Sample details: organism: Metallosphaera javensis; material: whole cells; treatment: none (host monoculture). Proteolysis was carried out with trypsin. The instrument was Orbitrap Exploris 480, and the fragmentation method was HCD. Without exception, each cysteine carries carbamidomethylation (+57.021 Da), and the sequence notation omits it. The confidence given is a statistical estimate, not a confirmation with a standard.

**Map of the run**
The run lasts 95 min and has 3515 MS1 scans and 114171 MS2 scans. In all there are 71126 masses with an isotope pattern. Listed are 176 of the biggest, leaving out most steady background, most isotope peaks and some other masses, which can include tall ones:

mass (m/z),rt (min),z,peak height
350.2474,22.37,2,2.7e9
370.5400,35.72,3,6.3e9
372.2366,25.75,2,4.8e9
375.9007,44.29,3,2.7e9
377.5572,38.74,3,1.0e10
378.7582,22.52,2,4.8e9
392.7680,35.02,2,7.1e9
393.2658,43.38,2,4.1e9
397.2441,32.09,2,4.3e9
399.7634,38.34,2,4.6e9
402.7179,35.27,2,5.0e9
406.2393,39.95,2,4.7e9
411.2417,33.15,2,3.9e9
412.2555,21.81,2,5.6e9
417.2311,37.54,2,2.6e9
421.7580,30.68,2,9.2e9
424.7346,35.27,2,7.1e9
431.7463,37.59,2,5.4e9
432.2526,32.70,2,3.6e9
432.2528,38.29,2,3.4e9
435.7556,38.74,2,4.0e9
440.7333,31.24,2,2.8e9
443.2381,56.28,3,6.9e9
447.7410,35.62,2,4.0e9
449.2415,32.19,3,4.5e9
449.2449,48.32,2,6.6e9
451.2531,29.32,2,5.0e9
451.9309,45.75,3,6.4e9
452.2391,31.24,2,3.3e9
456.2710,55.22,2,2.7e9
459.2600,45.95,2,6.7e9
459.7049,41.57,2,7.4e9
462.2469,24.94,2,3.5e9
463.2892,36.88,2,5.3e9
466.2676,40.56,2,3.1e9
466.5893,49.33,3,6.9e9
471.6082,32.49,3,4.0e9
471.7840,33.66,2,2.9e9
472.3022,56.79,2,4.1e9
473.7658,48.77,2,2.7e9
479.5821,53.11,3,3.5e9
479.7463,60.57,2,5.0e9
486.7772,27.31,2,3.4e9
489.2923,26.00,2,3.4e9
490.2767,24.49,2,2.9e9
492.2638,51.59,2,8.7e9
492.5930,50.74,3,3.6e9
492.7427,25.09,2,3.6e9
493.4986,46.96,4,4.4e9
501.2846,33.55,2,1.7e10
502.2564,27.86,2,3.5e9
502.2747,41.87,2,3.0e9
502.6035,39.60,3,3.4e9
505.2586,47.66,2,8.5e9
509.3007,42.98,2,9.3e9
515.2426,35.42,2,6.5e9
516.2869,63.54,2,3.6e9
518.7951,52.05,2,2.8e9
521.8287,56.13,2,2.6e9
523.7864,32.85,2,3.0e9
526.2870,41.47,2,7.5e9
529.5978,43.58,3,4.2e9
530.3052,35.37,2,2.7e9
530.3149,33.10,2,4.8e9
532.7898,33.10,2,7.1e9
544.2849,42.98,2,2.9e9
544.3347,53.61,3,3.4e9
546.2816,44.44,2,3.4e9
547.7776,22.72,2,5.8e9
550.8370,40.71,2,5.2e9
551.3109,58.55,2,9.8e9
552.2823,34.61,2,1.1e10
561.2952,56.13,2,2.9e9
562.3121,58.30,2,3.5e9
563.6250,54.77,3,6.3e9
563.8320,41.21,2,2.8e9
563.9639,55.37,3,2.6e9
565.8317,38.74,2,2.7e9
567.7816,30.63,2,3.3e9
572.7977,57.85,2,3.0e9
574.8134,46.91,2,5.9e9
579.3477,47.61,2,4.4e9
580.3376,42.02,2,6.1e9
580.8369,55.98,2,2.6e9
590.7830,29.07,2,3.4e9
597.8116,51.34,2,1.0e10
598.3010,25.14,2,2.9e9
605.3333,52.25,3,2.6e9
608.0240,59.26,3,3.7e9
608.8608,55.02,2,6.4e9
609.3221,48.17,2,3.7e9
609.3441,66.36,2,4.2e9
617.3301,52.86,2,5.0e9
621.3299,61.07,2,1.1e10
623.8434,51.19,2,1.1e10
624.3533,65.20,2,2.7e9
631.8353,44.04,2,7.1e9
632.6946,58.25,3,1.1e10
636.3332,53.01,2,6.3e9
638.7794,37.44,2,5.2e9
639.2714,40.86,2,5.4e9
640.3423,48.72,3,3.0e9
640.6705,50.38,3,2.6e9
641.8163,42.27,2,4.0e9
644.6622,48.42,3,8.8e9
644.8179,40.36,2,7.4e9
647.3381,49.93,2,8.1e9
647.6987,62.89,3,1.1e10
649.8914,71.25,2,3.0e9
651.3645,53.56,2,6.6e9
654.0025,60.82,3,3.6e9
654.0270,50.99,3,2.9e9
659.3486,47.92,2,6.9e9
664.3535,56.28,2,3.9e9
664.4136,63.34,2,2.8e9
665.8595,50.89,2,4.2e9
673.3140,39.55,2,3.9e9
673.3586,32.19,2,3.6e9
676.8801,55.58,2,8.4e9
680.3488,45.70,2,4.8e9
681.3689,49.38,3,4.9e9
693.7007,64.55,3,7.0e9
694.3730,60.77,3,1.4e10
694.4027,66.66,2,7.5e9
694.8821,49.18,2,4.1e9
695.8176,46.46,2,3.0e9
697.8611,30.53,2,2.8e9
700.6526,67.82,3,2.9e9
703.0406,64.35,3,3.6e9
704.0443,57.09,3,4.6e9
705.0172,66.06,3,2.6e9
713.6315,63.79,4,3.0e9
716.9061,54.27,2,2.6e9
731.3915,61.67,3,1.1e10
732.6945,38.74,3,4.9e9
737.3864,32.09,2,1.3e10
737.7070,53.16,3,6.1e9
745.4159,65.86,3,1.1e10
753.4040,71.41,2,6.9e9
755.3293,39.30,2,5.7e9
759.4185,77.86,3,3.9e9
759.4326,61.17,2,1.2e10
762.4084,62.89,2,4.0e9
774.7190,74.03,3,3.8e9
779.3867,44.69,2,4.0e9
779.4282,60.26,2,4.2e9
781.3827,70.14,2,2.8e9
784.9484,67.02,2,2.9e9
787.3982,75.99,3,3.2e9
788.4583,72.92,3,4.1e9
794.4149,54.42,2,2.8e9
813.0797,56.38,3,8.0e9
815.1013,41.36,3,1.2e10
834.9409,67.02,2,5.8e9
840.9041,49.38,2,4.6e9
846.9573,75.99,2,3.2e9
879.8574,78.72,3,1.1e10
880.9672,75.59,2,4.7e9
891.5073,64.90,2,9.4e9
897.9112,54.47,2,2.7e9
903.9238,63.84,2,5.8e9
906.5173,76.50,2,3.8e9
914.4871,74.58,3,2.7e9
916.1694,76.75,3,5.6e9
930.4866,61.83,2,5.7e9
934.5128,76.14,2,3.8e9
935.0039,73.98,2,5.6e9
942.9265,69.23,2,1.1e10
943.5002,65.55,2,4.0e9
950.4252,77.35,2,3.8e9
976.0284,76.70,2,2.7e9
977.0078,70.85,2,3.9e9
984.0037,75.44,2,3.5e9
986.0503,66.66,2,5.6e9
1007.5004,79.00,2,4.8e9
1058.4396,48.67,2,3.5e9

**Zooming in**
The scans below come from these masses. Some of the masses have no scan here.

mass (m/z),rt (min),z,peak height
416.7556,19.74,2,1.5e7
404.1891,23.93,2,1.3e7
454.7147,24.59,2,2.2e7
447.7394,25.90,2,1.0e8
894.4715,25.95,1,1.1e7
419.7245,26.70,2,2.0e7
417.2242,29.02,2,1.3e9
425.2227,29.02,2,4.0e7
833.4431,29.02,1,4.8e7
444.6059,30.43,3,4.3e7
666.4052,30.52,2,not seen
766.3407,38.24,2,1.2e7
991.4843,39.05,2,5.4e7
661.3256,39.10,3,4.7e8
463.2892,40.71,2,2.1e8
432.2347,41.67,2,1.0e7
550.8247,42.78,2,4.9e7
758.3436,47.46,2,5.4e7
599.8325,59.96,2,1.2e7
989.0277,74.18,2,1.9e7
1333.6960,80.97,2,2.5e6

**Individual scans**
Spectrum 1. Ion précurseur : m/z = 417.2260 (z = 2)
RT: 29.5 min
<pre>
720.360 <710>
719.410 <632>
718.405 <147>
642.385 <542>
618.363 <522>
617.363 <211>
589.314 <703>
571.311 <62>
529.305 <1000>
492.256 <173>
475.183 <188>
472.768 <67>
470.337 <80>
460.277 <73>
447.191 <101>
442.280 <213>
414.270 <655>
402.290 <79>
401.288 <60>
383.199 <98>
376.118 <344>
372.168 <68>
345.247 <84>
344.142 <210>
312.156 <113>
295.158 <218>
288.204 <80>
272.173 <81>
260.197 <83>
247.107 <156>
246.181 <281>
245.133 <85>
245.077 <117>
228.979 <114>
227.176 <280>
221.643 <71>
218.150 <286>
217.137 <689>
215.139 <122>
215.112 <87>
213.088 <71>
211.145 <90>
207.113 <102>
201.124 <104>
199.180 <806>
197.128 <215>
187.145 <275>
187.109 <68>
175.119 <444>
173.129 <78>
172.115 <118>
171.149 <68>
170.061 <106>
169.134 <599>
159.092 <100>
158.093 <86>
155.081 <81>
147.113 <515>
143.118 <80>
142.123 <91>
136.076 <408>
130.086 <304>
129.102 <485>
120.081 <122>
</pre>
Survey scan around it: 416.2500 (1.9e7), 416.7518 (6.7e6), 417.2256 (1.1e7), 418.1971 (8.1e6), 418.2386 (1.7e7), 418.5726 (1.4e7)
Shortlist: {"IMEDVVK": "almost certain"}
Identified fragments:
  720.360 y6
  589.314 y5
  217.137 a2
  147.113 y1
  129.102 y1-H2O
  376.118 internal MED
  130.086 y1-NH3
  246.181 y2
  344.142 internal EDV
  475.183 internal MEDV
  245.133 b2
  345.247 y3
  460.277 y4
  571.311 y5-H2O

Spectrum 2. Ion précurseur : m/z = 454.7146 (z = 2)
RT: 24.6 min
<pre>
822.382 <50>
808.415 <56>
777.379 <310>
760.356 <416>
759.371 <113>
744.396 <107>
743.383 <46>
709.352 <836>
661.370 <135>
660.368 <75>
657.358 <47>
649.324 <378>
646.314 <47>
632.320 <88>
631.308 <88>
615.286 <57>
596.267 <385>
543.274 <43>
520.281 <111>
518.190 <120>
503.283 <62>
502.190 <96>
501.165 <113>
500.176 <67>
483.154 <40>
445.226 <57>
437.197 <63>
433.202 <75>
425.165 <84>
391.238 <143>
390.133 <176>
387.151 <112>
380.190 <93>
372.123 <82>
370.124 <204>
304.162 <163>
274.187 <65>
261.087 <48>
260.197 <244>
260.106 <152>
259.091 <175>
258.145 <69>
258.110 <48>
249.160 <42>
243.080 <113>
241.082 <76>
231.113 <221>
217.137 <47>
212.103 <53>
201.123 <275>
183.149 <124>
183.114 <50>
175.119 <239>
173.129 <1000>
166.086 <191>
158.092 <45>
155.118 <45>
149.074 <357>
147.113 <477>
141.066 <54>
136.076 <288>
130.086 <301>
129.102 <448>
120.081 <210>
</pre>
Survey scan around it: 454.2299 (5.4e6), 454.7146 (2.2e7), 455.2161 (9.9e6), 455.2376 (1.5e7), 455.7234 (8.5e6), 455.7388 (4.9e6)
Shortlist: {"MQEEMLK": "almost certain"}
Identified fragments:
  147.113 y1
  129.102 y1-H2O
  760.356 y6-NH3
  649.324 y5
  777.379 y6
  130.086 y1-NH3
  260.197 y2
  390.133 internal EEM
  260.106 b2
  391.238 y3
  518.190 b4
  243.080 b2-NH3
  759.371 y6-H2O
  501.165 b4-NH3
  387.151 internal QEE
  520.281 y4
  380.190 y6-H2O++
  631.308 y5-H2O
  372.123 b3-NH3
  500.176 b4-H2O

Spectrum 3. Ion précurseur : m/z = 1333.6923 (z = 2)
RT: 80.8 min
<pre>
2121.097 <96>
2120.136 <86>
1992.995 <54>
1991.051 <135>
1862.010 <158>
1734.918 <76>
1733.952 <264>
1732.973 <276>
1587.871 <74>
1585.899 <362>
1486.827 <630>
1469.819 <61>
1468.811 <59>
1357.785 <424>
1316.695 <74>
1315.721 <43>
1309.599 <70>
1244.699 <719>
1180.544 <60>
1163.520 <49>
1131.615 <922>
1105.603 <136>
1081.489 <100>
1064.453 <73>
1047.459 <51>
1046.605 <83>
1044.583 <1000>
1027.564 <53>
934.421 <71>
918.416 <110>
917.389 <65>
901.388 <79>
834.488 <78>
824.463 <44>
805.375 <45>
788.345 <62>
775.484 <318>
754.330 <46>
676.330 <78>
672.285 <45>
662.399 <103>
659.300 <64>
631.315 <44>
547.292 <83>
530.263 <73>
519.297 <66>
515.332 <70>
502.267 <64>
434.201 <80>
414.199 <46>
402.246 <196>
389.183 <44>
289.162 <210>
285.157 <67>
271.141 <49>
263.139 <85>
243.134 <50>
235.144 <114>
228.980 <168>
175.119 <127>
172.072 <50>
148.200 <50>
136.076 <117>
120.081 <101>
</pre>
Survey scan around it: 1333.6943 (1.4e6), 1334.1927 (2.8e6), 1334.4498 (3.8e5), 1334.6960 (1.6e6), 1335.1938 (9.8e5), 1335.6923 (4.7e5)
Shortlist: {"YVGNLEEEFVEILSPGDIFILGGR": "almost certain"}
Identified fragments:
  1044.583 y10
  1131.615 y11
  1244.699 y12
  1486.827 y14
  1357.785 y13
  1585.899 y15
  775.484 y7
  1732.973 y16
  289.162 y3
  402.246 y4
  1862.010 y17
  1991.051 y18
  175.119 y1
  136.076 immonium Y
  235.144 a2
  662.399 y6
  120.081 immonium F
  1081.489 b9
  263.139 b2
  547.292 b5
  434.201 b4
  676.330 b6
  1064.453 b9-NH3
  530.263 b5-NH3
  934.421 b8
  1309.599 b11
  515.332 y5
  285.157 internal GNL
  519.297 a5
  917.389 b8-NH3
  659.300 b6-NH3
  788.345 b7-NH3
  1469.819 y14-NH3
  1180.544 b10
  1468.811 y14-H2O
  1027.564 y10-NH3
  243.134 internal LE
  172.072 internal GN
  1163.520 b10-NH3
  271.141 internal VGN
  414.199 internal GNLE
  805.375 b7

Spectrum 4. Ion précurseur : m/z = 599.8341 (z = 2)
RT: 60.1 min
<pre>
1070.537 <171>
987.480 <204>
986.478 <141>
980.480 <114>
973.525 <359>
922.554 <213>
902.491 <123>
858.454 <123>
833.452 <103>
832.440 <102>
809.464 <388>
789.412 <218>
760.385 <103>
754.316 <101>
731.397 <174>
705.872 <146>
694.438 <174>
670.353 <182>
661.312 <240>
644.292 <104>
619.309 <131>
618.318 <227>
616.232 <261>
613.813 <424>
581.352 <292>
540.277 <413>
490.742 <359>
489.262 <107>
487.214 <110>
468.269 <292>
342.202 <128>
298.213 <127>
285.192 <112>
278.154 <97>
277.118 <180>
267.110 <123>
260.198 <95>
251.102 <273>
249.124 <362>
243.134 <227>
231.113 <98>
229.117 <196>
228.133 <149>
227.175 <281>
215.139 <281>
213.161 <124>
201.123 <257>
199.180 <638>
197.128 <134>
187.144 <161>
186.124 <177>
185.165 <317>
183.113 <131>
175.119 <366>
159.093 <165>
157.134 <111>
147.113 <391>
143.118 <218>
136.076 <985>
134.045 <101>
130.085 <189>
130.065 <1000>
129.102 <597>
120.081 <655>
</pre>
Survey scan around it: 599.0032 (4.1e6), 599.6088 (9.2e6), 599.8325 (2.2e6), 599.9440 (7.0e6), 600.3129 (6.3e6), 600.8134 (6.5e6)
Shortlist: {"EFIDILGHVR": "almost certain"}
Identified fragments:
  120.081 immonium F
  809.464 y7
  175.119 y1
  249.124 a2
  468.269 y4
  581.352 y5
  618.318 b5
  922.554 y8
  277.118 b2
  731.397 b6
  694.438 y6
  342.202 internal IDI
  487.214 b4-H2O

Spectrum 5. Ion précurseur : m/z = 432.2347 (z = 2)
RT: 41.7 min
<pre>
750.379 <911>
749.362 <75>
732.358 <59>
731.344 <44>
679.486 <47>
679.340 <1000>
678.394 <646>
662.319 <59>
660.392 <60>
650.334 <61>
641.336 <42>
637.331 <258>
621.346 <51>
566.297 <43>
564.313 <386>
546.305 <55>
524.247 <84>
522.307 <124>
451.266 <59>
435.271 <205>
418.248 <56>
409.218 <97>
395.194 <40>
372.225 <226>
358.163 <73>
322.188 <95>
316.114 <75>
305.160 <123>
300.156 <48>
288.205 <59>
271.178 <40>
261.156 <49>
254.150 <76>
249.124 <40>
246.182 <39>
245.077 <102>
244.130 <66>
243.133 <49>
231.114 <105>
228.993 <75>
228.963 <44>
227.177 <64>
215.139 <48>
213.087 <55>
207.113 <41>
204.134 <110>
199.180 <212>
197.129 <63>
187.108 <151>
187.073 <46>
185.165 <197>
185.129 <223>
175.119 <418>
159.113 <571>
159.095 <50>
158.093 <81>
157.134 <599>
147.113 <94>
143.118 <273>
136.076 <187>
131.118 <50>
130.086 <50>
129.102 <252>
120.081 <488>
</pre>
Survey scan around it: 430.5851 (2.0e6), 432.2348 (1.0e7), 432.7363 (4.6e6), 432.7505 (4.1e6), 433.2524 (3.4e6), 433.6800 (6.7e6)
Shortlist: {"LADELFR": "almost certain"}
Identified fragments:
  679.340 y5
  750.379 y6
  157.134 a2
  120.081 immonium F
  175.119 y1
  564.313 y4
  185.129 b2
  435.271 y3
  305.160 y2-NH3
  245.077 internal DE
  322.188 y2
  158.093 y1-NH3
  316.114 internal ADE
  358.163 internal DEL
  662.319 y5-NH3
  418.248 y3-NH3
  546.305 y4-H2O
  243.133 internal EL
  300.156 b3
  215.139 internal EL-CO
  187.073 internal AD

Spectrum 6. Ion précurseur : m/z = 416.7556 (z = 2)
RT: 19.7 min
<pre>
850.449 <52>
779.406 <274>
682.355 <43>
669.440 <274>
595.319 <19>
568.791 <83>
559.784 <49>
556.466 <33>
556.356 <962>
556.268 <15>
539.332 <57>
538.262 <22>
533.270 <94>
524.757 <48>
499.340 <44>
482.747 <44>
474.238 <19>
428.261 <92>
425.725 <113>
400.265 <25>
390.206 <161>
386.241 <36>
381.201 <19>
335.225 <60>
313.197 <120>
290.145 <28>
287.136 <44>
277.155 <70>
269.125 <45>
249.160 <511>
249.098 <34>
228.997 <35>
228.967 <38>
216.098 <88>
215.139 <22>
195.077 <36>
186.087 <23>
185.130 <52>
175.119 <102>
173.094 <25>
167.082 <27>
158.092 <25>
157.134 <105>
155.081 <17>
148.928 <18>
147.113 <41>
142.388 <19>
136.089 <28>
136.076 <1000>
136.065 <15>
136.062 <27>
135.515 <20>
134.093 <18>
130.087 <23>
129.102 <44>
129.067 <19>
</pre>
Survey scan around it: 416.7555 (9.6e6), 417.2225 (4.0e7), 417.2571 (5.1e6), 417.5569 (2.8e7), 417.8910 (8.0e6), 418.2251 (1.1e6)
Shortlist: {"YLGVRPK": "more likely than not", "YIGVRPK": "less likely"}
The I/L forms fit the peaks equally well.
Identified fragments (best match):
  136.076 immonium Y
  556.356 y5
  249.160 a2
  669.440 y6
  313.197 internal GVR
  277.155 b2
  335.225 y6++
  539.332 y5-NH3
  499.340 y4
  129.102 y1-H2O
  147.113 y1
  400.265 y3
  130.087 y1-NH3

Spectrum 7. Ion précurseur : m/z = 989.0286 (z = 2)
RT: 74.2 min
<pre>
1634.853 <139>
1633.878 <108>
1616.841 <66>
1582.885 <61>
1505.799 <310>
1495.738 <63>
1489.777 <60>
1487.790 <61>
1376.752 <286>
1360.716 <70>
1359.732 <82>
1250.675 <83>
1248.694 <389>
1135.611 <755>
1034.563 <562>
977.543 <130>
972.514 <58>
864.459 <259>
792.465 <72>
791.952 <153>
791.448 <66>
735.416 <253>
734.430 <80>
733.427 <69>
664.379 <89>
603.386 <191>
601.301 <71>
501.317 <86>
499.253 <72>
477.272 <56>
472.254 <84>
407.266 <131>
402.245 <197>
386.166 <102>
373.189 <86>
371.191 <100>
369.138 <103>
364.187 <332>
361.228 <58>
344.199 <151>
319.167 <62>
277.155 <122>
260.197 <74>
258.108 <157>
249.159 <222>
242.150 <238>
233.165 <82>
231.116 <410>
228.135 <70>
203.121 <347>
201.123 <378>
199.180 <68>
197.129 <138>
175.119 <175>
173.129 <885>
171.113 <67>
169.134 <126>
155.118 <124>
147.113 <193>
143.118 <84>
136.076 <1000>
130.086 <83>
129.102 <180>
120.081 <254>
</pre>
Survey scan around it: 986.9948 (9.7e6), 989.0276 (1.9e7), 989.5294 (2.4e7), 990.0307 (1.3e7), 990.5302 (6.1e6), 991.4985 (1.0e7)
Shortlist: {"VMIQEQLTGLEAYVGGIR": "almost certain"}
Identified fragments:
  136.076 immonium Y
  1135.611 y11
  1034.563 y10
  231.116 b2
  1248.694 y12
  203.121 a2
  1505.799 y14
  1376.752 y13
  864.459 y8
  735.416 y7
  242.150 internal IQ
  402.245 y4
  175.119 y1
  258.108 internal QE
  344.199 b3
  977.543 y9
  386.166 internal QEQ
  371.191 internal IQE
  664.379 y6
  501.317 y5
  373.189 internal MIQ
  472.254 b4
  143.118 internal GL-CO
  1359.732 y13-NH3
  499.253 internal IQEQ
  601.301 b5
  228.135 internal GGI
  171.113 internal GL
  1616.841 y15-NH3
  1487.790 y14-H2O
Likely also present: SIYLVDEAPHPLLSDGFDNM[Oxidation]EPVFLK, charge 3, m/z 988.16; its peaks: y1 147.113, b2 201.123, y2 260.197, b3 364.187, y3 407.266, b4 477.272, y5 603.386

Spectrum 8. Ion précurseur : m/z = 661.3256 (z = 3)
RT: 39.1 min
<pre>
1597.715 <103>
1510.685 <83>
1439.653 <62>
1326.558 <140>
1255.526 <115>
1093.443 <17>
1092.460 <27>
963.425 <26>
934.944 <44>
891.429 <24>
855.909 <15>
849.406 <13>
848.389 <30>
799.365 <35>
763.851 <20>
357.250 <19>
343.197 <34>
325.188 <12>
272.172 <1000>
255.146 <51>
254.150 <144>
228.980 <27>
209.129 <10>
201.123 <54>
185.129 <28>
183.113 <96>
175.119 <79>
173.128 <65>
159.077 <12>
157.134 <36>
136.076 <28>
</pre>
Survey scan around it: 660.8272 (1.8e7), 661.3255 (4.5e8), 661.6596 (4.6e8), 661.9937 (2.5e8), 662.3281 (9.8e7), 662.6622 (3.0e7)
Shortlist: {"ISALAYEDRDQYVADPR": "highly likely"}
Identified fragments:
  272.172 y2
  254.150 b3-H2O
  1597.715 y13
  183.113 b2-H2O
  175.119 y1
  173.128 a2
  201.123 b2
  255.146 y2-NH3
  934.944 y16++
  157.134 internal AL-CO
  799.365 y13++
  343.197 internal SALA
  136.076 immonium Y
  185.129 internal AL
  891.429 y15++
  763.851 y12++
  855.909 b15++
  159.077 internal SA

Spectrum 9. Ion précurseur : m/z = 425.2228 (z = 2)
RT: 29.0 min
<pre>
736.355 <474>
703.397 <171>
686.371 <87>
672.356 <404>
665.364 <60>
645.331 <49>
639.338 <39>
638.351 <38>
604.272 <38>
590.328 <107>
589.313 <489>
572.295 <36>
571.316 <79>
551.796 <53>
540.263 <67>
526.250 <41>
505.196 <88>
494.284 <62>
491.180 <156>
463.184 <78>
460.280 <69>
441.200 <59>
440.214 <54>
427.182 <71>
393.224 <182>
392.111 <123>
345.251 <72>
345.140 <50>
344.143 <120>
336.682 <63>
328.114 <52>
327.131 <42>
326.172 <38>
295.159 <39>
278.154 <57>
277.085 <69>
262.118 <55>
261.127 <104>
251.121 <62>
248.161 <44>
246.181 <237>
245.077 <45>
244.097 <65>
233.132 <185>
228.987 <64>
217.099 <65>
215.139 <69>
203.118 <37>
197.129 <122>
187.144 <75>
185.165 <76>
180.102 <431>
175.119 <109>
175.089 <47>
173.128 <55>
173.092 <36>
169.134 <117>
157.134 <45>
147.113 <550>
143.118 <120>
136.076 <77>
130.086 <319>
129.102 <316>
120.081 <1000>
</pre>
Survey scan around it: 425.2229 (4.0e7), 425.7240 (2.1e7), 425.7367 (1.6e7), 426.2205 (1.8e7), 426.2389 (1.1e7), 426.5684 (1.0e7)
Against scan 1, this peptide measures about 15.99 Da heavier. The peaks in common include that scan's y1, y2, y3, y4 and y5. Moved by the same mass: scan 1's b2 to 261.127, y6 to 736.355.
Shortlist: {"IM[Oxidation]EDVVK": "almost certain"}
Identified fragments:
  147.113 y1
  589.313 y5
  736.355 y6
  672.356 y6-CH4SO
  130.086 y1-NH3
  129.102 y1-H2O
  246.181 y2
  233.132 a2
  393.224 precursor-CH4SO++
  491.180 internal M[Oxidation]EDV
  392.111 internal M[Oxidation]ED
  197.129 b2-CH4SO
  344.143 internal EDV
  261.127 b2
  505.196 b4
  571.316 y5-H2O
  345.251 y3
  460.280 y4
  540.263 b5-CH4SO
  441.200 b4-CH4SO
  639.338 b6-CH4SO
  326.172 b3-CH4SO
  604.272 b5
  572.295 y5-NH3

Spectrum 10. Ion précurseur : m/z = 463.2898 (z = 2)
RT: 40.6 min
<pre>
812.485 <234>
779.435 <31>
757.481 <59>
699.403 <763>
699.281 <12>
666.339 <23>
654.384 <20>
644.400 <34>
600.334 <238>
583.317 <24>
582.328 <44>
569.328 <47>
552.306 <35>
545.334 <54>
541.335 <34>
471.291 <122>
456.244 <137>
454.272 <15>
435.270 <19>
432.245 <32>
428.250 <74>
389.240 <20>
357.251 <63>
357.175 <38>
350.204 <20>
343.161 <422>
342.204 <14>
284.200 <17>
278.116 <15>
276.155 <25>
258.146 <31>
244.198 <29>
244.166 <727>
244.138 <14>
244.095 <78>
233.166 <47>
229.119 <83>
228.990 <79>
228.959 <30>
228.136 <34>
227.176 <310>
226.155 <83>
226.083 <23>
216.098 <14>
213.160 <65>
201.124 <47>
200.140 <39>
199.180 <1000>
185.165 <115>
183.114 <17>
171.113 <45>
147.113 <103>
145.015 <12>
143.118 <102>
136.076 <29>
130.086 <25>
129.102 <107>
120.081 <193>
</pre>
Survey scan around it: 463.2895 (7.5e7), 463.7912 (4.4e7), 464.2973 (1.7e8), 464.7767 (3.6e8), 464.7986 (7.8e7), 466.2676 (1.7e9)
Shortlist: no peptide assigned

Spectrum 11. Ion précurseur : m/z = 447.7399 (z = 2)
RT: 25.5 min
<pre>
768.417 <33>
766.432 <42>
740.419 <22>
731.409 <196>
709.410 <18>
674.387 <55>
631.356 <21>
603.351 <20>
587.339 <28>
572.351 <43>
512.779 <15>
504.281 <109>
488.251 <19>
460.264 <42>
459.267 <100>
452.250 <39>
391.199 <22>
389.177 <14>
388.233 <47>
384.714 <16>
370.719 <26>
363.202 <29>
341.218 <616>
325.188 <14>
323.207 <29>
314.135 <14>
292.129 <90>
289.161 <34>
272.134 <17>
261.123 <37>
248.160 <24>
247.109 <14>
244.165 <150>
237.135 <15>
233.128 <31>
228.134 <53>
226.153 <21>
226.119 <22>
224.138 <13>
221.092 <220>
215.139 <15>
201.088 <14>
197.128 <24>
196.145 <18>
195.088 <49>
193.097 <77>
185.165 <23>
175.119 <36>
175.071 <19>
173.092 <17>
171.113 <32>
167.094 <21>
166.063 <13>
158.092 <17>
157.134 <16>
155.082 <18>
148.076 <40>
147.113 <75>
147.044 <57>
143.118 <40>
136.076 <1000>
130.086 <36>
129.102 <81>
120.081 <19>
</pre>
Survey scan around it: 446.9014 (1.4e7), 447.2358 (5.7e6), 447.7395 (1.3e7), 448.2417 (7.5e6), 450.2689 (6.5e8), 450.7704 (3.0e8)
Shortlist: {"YGAVYPPK": "almost certain"}
Identified fragments:
  136.076 immonium Y
  341.218 y3
  221.092 b2
  731.409 y7
  244.165 y2
  504.281 y4
  292.129 b3
  129.102 y1-H2O
  193.097 a2
  147.113 y1
  674.387 y6
  228.134 internal GAV
  143.118 internal AV-CO
  261.123 internal YP
  130.086 y1-NH3
  171.113 internal AV
  233.128 internal YP-CO
  363.202 a4
  323.207 y3-H2O
  391.199 b4
  226.153 y2-H2O
  603.351 y5

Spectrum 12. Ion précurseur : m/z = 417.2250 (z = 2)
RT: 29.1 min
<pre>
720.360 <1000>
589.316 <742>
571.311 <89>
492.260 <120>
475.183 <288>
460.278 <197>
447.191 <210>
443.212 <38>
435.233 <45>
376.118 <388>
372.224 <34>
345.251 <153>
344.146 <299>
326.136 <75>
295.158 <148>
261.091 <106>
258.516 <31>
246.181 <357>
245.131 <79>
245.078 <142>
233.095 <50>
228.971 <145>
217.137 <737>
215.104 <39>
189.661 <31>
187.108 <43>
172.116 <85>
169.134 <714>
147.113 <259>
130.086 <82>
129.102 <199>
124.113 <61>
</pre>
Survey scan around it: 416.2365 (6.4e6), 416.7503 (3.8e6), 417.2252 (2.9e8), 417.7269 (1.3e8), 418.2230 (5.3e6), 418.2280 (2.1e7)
The same precursor as scan 1 and at about the same time. Shared peaks include scan 1's b2, y1, y2, y3, y4, y5 and y6.
Shortlist: {"IMEDVVK": "almost certain"}
Identified fragments:
  720.360 y6
  589.316 y5
  217.137 a2
  376.118 internal MED
  246.181 y2
  344.146 internal EDV
  475.183 internal MEDV
  147.113 y1
  129.102 y1-H2O
  460.278 y4
  345.251 y3
  295.158 y5++
  245.078 internal ED
  261.091 internal ME
  571.311 y5-H2O
  130.086 y1-NH3
  245.131 b2
  326.136 internal EDV-H2O
  233.095 internal ME-CO
  187.108 internal DV-CO
  215.104 internal DV
  443.212 internal EDVV

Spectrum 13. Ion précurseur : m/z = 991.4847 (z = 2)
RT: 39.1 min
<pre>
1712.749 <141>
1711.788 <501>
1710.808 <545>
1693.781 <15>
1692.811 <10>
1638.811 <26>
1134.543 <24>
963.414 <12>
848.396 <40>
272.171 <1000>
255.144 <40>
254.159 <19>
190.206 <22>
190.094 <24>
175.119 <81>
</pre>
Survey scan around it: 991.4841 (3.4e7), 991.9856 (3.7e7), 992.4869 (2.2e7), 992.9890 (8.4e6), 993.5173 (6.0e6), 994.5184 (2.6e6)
Shortlist: {"ISALAYEDRDQYVADPR": "about even"}
Identified fragments:
  272.171 y2
  1710.808 b15
  175.119 y1
  255.144 y2-NH3
  1134.543 b10
  254.159 y2-H2O
  1693.781 b15-NH3
  1692.811 b15-H2O

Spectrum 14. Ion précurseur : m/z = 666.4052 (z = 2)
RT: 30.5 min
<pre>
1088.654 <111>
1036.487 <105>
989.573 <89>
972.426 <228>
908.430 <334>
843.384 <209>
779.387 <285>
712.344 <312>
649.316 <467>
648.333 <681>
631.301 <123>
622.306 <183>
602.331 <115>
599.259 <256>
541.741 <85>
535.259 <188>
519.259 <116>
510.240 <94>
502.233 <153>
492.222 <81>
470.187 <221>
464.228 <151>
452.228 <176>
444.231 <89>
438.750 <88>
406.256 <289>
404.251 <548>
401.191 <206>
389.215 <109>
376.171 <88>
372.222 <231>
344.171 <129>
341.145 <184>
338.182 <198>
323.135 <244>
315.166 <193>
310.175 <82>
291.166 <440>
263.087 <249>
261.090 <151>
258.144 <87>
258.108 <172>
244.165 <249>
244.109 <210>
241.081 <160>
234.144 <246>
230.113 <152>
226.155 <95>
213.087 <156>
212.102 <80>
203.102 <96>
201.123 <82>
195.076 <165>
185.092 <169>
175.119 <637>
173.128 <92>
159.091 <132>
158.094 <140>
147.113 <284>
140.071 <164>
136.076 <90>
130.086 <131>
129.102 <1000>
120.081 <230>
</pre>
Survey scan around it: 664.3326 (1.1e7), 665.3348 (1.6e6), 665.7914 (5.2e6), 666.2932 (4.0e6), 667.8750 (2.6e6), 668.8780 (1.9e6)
Shortlist: {"KIDPSVHVLVPK": "highly likely"}
Identified fragments:
  129.102 y1-H2O
  147.113 y1
  244.165 y2
  130.086 y1-NH3
  1088.654 b10
  389.215 b7++
  226.155 y2-H2O
  989.573 b9
  438.750 b8++

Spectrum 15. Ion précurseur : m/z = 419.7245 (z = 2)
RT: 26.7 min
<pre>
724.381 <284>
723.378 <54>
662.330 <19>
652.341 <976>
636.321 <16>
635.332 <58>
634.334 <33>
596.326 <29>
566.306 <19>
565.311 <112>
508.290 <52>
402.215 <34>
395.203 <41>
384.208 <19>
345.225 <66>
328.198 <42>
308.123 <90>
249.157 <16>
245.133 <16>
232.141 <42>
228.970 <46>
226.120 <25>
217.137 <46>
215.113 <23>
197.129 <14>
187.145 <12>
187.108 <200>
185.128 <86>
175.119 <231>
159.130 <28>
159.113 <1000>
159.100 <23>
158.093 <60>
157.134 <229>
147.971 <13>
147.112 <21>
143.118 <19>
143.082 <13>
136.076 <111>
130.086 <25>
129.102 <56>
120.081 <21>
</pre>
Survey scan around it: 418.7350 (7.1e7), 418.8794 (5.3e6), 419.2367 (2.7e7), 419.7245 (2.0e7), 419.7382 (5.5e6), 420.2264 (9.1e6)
Shortlist: {"SVSGYLGR": "almost certain"}
Identified fragments:
  159.113 a2
  652.341 y6
  175.119 y1
  187.108 b2
  565.311 y5
  136.076 immonium Y
  308.123 internal SGY
  345.225 y3
  158.093 y1-NH3
  508.290 y4
  328.198 y3-NH3
  232.141 y2
  634.334 y6-H2O
  215.113 y2-NH3

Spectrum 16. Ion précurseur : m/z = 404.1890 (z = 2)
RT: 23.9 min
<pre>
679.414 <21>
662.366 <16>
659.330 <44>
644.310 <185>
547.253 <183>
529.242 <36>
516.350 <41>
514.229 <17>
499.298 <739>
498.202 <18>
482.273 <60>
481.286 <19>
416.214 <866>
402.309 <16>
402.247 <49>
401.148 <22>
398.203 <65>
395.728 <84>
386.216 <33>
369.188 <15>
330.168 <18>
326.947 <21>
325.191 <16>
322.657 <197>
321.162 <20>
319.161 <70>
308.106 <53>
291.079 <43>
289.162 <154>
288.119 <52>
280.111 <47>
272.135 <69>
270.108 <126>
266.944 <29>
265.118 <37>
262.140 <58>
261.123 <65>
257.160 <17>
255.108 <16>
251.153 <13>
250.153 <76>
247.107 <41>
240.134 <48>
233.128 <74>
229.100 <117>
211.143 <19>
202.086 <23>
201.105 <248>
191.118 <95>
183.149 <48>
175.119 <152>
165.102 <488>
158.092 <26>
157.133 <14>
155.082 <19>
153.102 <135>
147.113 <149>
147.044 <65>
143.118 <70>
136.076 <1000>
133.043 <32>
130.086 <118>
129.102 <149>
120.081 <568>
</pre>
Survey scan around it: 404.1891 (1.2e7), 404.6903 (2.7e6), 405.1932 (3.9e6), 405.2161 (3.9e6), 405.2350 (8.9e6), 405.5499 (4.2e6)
Shortlist: {"YPMPGDK": "almost certain"}
Identified fragments:
  136.076 immonium Y
  416.214 y4
  201.105 internal PM-CO
  322.657 y6++
  644.310 y6
  547.253 y5
  147.113 y1
  129.102 y1-H2O
  270.108 internal PGD
  130.086 y1-NH3
  229.100 internal PM
  233.128 a2
  319.161 y3
  398.203 y4-H2O
  261.123 b2
  262.140 y2
  529.242 y5-H2O
  401.148 internal MPGD
  155.082 internal PG
  498.202 internal PMPGD

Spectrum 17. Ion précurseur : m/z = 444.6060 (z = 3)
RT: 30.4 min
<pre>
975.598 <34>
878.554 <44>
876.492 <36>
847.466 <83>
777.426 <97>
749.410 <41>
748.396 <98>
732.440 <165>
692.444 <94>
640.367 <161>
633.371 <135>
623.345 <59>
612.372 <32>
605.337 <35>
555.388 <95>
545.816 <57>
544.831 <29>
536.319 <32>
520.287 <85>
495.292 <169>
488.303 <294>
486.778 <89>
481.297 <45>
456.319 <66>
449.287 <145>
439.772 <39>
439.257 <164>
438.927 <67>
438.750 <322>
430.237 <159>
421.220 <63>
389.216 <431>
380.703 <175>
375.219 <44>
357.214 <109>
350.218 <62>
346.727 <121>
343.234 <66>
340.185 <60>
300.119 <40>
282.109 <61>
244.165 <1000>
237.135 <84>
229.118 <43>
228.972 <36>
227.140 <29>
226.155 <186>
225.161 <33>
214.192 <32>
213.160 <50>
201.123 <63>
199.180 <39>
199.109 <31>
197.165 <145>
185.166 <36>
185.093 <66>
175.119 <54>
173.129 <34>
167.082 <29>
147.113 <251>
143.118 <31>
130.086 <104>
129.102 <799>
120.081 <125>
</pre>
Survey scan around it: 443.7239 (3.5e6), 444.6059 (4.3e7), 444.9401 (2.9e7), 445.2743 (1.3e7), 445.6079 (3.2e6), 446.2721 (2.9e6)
The same neutral mass as scan 14, in a different charge state and at about the same time. The peaks in common include that scan's b7++, b8++, y1 and y2.
Shortlist: {"KIDPSVHVLVPK": "almost certain"}
Identified fragments:
  244.165 y2
  129.102 y1-H2O
  389.216 b7++
  438.750 b8++
  488.303 y9++
  147.113 y1
  226.155 y2-H2O
  380.703 b7-NH3++
  495.292 b9++
  640.367 b6
  430.237 b8-NH3++
  449.287 internal VHVL
  633.371 internal PSVHVL
  346.727 y6++
  357.214 b3
  130.086 y1-NH3
  777.426 b7
  555.388 y5
  692.444 y6
  486.778 b9-NH3++
  520.287 internal PSVHV
  237.135 internal VH
  438.927 precursor-NH3+++
  343.234 y3
  185.093 internal PS
  456.319 y4
  421.220 internal PSVH
  201.123 internal ID-CO
  350.218 internal HVL
  282.109 internal DPS-H2O
  340.185 b3-NH3
  623.345 b6-NH3
  545.816 y10++
  213.160 internal VL
  878.554 y8
  229.118 internal ID
  300.119 internal DPS
  439.772 y8++
  185.166 internal VL-CO
  876.492 b8
  975.598 y9
  225.161 b2-NH3
  536.319 b10-NH3++
  214.192 a2
  612.372 a6
  227.140 y2-NH3
  544.831 b10++
  167.082 internal PS-H2O

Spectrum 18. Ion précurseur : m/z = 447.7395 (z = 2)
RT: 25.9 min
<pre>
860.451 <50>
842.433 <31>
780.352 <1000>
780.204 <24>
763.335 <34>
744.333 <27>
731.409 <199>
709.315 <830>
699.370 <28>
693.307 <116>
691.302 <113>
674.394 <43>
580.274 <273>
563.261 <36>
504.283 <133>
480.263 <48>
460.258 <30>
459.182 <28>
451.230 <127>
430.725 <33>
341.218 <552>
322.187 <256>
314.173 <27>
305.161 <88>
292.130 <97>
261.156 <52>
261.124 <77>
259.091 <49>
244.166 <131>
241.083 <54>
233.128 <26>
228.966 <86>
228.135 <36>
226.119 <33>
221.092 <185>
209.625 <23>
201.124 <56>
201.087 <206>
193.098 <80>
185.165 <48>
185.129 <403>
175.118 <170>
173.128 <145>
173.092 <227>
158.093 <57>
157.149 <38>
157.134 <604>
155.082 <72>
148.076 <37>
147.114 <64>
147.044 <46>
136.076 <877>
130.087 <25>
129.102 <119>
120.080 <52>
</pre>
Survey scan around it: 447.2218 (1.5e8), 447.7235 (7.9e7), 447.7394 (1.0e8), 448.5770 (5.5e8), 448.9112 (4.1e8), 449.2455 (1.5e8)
Same precursor as scan 11 and at about the same time. Recurring here: that scan's b2, b3, y1, y2, y3, y4, y6 and y7.
Shortlist: {"YGAVYPPK": "almost certain"}
Identified fragments:
  136.076 immonium Y
  341.218 y3
  731.409 y7
  221.092 b2
  504.283 y4
  244.166 y2
  129.102 y1-H2O
  292.130 b3
  193.098 a2
  147.114 y1
  674.394 y6
  228.135 internal GAV
  130.087 y1-NH3

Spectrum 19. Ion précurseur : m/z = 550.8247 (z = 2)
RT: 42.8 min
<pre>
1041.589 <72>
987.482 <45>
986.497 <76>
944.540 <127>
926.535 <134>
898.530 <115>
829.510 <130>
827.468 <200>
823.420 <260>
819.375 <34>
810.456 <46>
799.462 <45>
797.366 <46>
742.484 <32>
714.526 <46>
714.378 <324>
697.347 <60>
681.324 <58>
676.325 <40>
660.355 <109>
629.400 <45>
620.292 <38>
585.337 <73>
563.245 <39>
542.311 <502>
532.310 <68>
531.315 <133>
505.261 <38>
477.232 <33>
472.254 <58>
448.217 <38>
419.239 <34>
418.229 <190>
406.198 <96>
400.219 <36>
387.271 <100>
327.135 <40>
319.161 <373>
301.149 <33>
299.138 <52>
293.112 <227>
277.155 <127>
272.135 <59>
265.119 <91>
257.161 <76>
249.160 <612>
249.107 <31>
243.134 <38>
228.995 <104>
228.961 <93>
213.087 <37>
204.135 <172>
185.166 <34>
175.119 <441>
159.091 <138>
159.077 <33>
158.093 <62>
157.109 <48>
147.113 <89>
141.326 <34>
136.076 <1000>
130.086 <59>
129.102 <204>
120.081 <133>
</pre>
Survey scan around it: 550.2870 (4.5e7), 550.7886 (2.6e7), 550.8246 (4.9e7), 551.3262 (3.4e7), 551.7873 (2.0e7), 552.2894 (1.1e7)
Shortlist: {"RDSLLELVR": "almost certain"}
Identified fragments:
  542.311 precursor-NH3++
  175.119 y1
  714.378 b6
  827.468 b7
  926.535 b8
  829.510 y7
  944.540 y8
  387.271 y3
  257.161 y2-NH3
  585.337 b5
  158.093 y1-NH3
  697.347 b6-NH3
  272.135 b2
  472.254 b4
  157.109 y1-H2O
  629.400 y5
  742.484 y6
Likely also present: LYYEIVDGK, charge 2, m/z 550.29; its peaks: y1 147.113, y2 204.135, b2 277.155, y3 319.161, y4 418.229, y5 531.315, y6 660.355, y7 823.420

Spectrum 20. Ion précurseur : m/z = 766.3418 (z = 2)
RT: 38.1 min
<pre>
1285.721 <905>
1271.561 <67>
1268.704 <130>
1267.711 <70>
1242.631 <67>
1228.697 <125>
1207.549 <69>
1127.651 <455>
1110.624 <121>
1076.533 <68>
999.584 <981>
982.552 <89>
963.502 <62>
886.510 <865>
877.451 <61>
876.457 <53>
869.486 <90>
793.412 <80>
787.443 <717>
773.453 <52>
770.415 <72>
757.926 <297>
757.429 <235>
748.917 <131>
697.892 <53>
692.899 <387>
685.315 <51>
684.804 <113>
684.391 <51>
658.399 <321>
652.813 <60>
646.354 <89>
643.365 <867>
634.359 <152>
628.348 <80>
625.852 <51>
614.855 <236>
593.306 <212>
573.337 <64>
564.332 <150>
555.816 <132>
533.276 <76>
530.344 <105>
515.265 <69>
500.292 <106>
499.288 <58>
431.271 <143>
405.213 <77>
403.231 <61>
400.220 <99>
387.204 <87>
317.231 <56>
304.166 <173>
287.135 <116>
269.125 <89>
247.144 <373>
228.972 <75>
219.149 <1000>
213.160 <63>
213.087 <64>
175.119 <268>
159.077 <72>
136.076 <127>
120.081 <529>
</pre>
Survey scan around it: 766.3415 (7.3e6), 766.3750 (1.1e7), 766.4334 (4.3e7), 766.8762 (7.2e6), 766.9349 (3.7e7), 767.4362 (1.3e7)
Shortlist: {"YPDESM[Oxidation]SLPTGYR": "highly likely"}
Identified fragments:
  175.119 y1
  593.306 y5
  136.076 immonium Y
  684.804 y12++
  793.412 y7
  1271.561 y11
  652.813 y12-CH4SO++
  876.457 y8-CH4SO

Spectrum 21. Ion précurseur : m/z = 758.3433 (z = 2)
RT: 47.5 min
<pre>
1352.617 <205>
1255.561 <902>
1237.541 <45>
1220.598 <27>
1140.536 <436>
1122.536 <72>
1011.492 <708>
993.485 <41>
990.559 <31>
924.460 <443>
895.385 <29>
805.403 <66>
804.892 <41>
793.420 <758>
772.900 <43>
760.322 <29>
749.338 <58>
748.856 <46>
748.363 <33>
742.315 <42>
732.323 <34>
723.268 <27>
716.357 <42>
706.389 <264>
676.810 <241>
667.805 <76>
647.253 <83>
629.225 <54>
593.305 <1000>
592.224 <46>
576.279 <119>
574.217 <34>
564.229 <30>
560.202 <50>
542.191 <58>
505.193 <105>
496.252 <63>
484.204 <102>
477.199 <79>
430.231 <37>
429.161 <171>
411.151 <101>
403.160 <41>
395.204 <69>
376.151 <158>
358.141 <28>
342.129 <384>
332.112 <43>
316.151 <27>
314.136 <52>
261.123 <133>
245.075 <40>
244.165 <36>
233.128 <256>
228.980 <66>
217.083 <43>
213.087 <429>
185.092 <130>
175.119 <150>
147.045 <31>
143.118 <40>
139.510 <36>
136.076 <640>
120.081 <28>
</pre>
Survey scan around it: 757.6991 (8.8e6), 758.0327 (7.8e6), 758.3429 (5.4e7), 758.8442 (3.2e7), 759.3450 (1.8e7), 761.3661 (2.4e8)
Against scan 20, this peptide measures about 16.00 Da lighter. Recurring here: scan 20's y1, y5 and y7. Shifted by that mass, divided by the ion's charge: scan 20's y11 to 1255.561, y12++ to 676.810.
Shortlist: {"YPDESMSLPTGYR": "almost certain"}
Identified fragments:
  593.305 y5
  1255.561 y11
  793.420 y7
  1011.492 y9
  136.076 immonium Y
  924.460 y8
  1140.536 y10
  213.087 internal PD
  342.129 internal PDE
  706.389 y6
  233.128 a2
  676.810 y12++
  1352.617 y12
  429.161 internal PDES
  376.151 b3
  175.119 y1
  261.123 b2
  185.092 internal PD-CO
  576.279 y5-NH3
  505.193 b4
  477.199 a4
  667.805 y12-H2O++
  395.204 y3
  496.252 y4
  749.338 precursor-H2O++
  560.202 internal PDESM
  592.224 b5
  1237.541 y11-H2O
  332.112 internal DES
  217.083 internal ES
  993.485 y9-H2O
  245.075 internal DE
  574.217 b5-H2O
  564.229 a5
  358.141 b3-H2O
  723.268 b6

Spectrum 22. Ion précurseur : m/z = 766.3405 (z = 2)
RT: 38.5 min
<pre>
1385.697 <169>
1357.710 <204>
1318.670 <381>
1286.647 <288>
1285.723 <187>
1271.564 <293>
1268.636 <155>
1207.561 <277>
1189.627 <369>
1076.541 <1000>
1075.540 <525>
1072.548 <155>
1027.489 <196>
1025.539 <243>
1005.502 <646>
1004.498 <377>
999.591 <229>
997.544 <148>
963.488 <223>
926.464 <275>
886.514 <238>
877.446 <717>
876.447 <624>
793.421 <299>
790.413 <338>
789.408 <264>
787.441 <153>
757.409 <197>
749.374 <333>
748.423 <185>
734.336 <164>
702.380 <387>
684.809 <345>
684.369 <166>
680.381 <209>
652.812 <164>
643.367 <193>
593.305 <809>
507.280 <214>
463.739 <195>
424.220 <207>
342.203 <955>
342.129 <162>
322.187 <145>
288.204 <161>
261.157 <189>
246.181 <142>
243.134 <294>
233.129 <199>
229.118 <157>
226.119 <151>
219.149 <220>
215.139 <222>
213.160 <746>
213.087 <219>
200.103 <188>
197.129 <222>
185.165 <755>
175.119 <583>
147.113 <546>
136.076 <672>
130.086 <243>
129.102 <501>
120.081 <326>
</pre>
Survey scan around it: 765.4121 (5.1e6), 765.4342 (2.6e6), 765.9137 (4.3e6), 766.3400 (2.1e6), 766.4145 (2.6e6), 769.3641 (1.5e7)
The same precursor as scan 20 and at about the same time. Shared peaks include scan 20's y1, y5, y7, y11 and y12++.
Shortlist: {"YPDESM[Oxidation]SLPTGYR": "almost certain"}
Identified fragments:
  593.305 y5
  136.076 immonium Y
  175.119 y1
  684.809 y12++
  793.421 y7
  1271.564 y11
  1207.561 y11-CH4SO
  963.488 y9-CH4SO
  233.129 a2
  1027.489 y9
  652.812 y12-CH4SO++
Likely also present: IVEIAQSSPSTEIR, charge 2, m/z 765.41; its peaks: b2 213.160, y2 288.204, b3 342.203, y6 702.380, y7 789.408, y8 876.447, y9 1004.498, y10 1075.540

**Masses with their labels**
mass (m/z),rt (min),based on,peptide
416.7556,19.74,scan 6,YLGVRPK (I or L uncertain)
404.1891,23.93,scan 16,YPMPGDK
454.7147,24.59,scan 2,MQEEMLK
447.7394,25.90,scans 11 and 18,YGAVYPPK
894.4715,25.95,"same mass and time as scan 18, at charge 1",YGAVYPPK
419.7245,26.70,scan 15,SVSGYLGR
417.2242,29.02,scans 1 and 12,IMEDVVK
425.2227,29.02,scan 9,IM[Oxidation]EDVVK
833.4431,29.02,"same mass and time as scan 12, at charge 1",IMEDVVK
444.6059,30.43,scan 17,KIDPSVHVLVPK
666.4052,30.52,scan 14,KIDPSVHVLVPK
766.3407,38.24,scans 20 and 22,YPDESM[Oxidation]SLPTGYR
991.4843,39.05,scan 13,ISALAYEDRDQYVADPR (uncertain)
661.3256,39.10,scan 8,ISALAYEDRDQYVADPR
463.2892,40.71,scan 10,no label
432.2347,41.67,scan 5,LADELFR
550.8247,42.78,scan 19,RDSLLELVR
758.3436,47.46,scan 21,YPDESMSLPTGYR
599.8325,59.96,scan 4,EFIDILGHVR
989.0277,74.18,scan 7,VMIQEQLTGLEAYVGGIR
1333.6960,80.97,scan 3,YVGNLEEEFVEILSPGDIFILGGR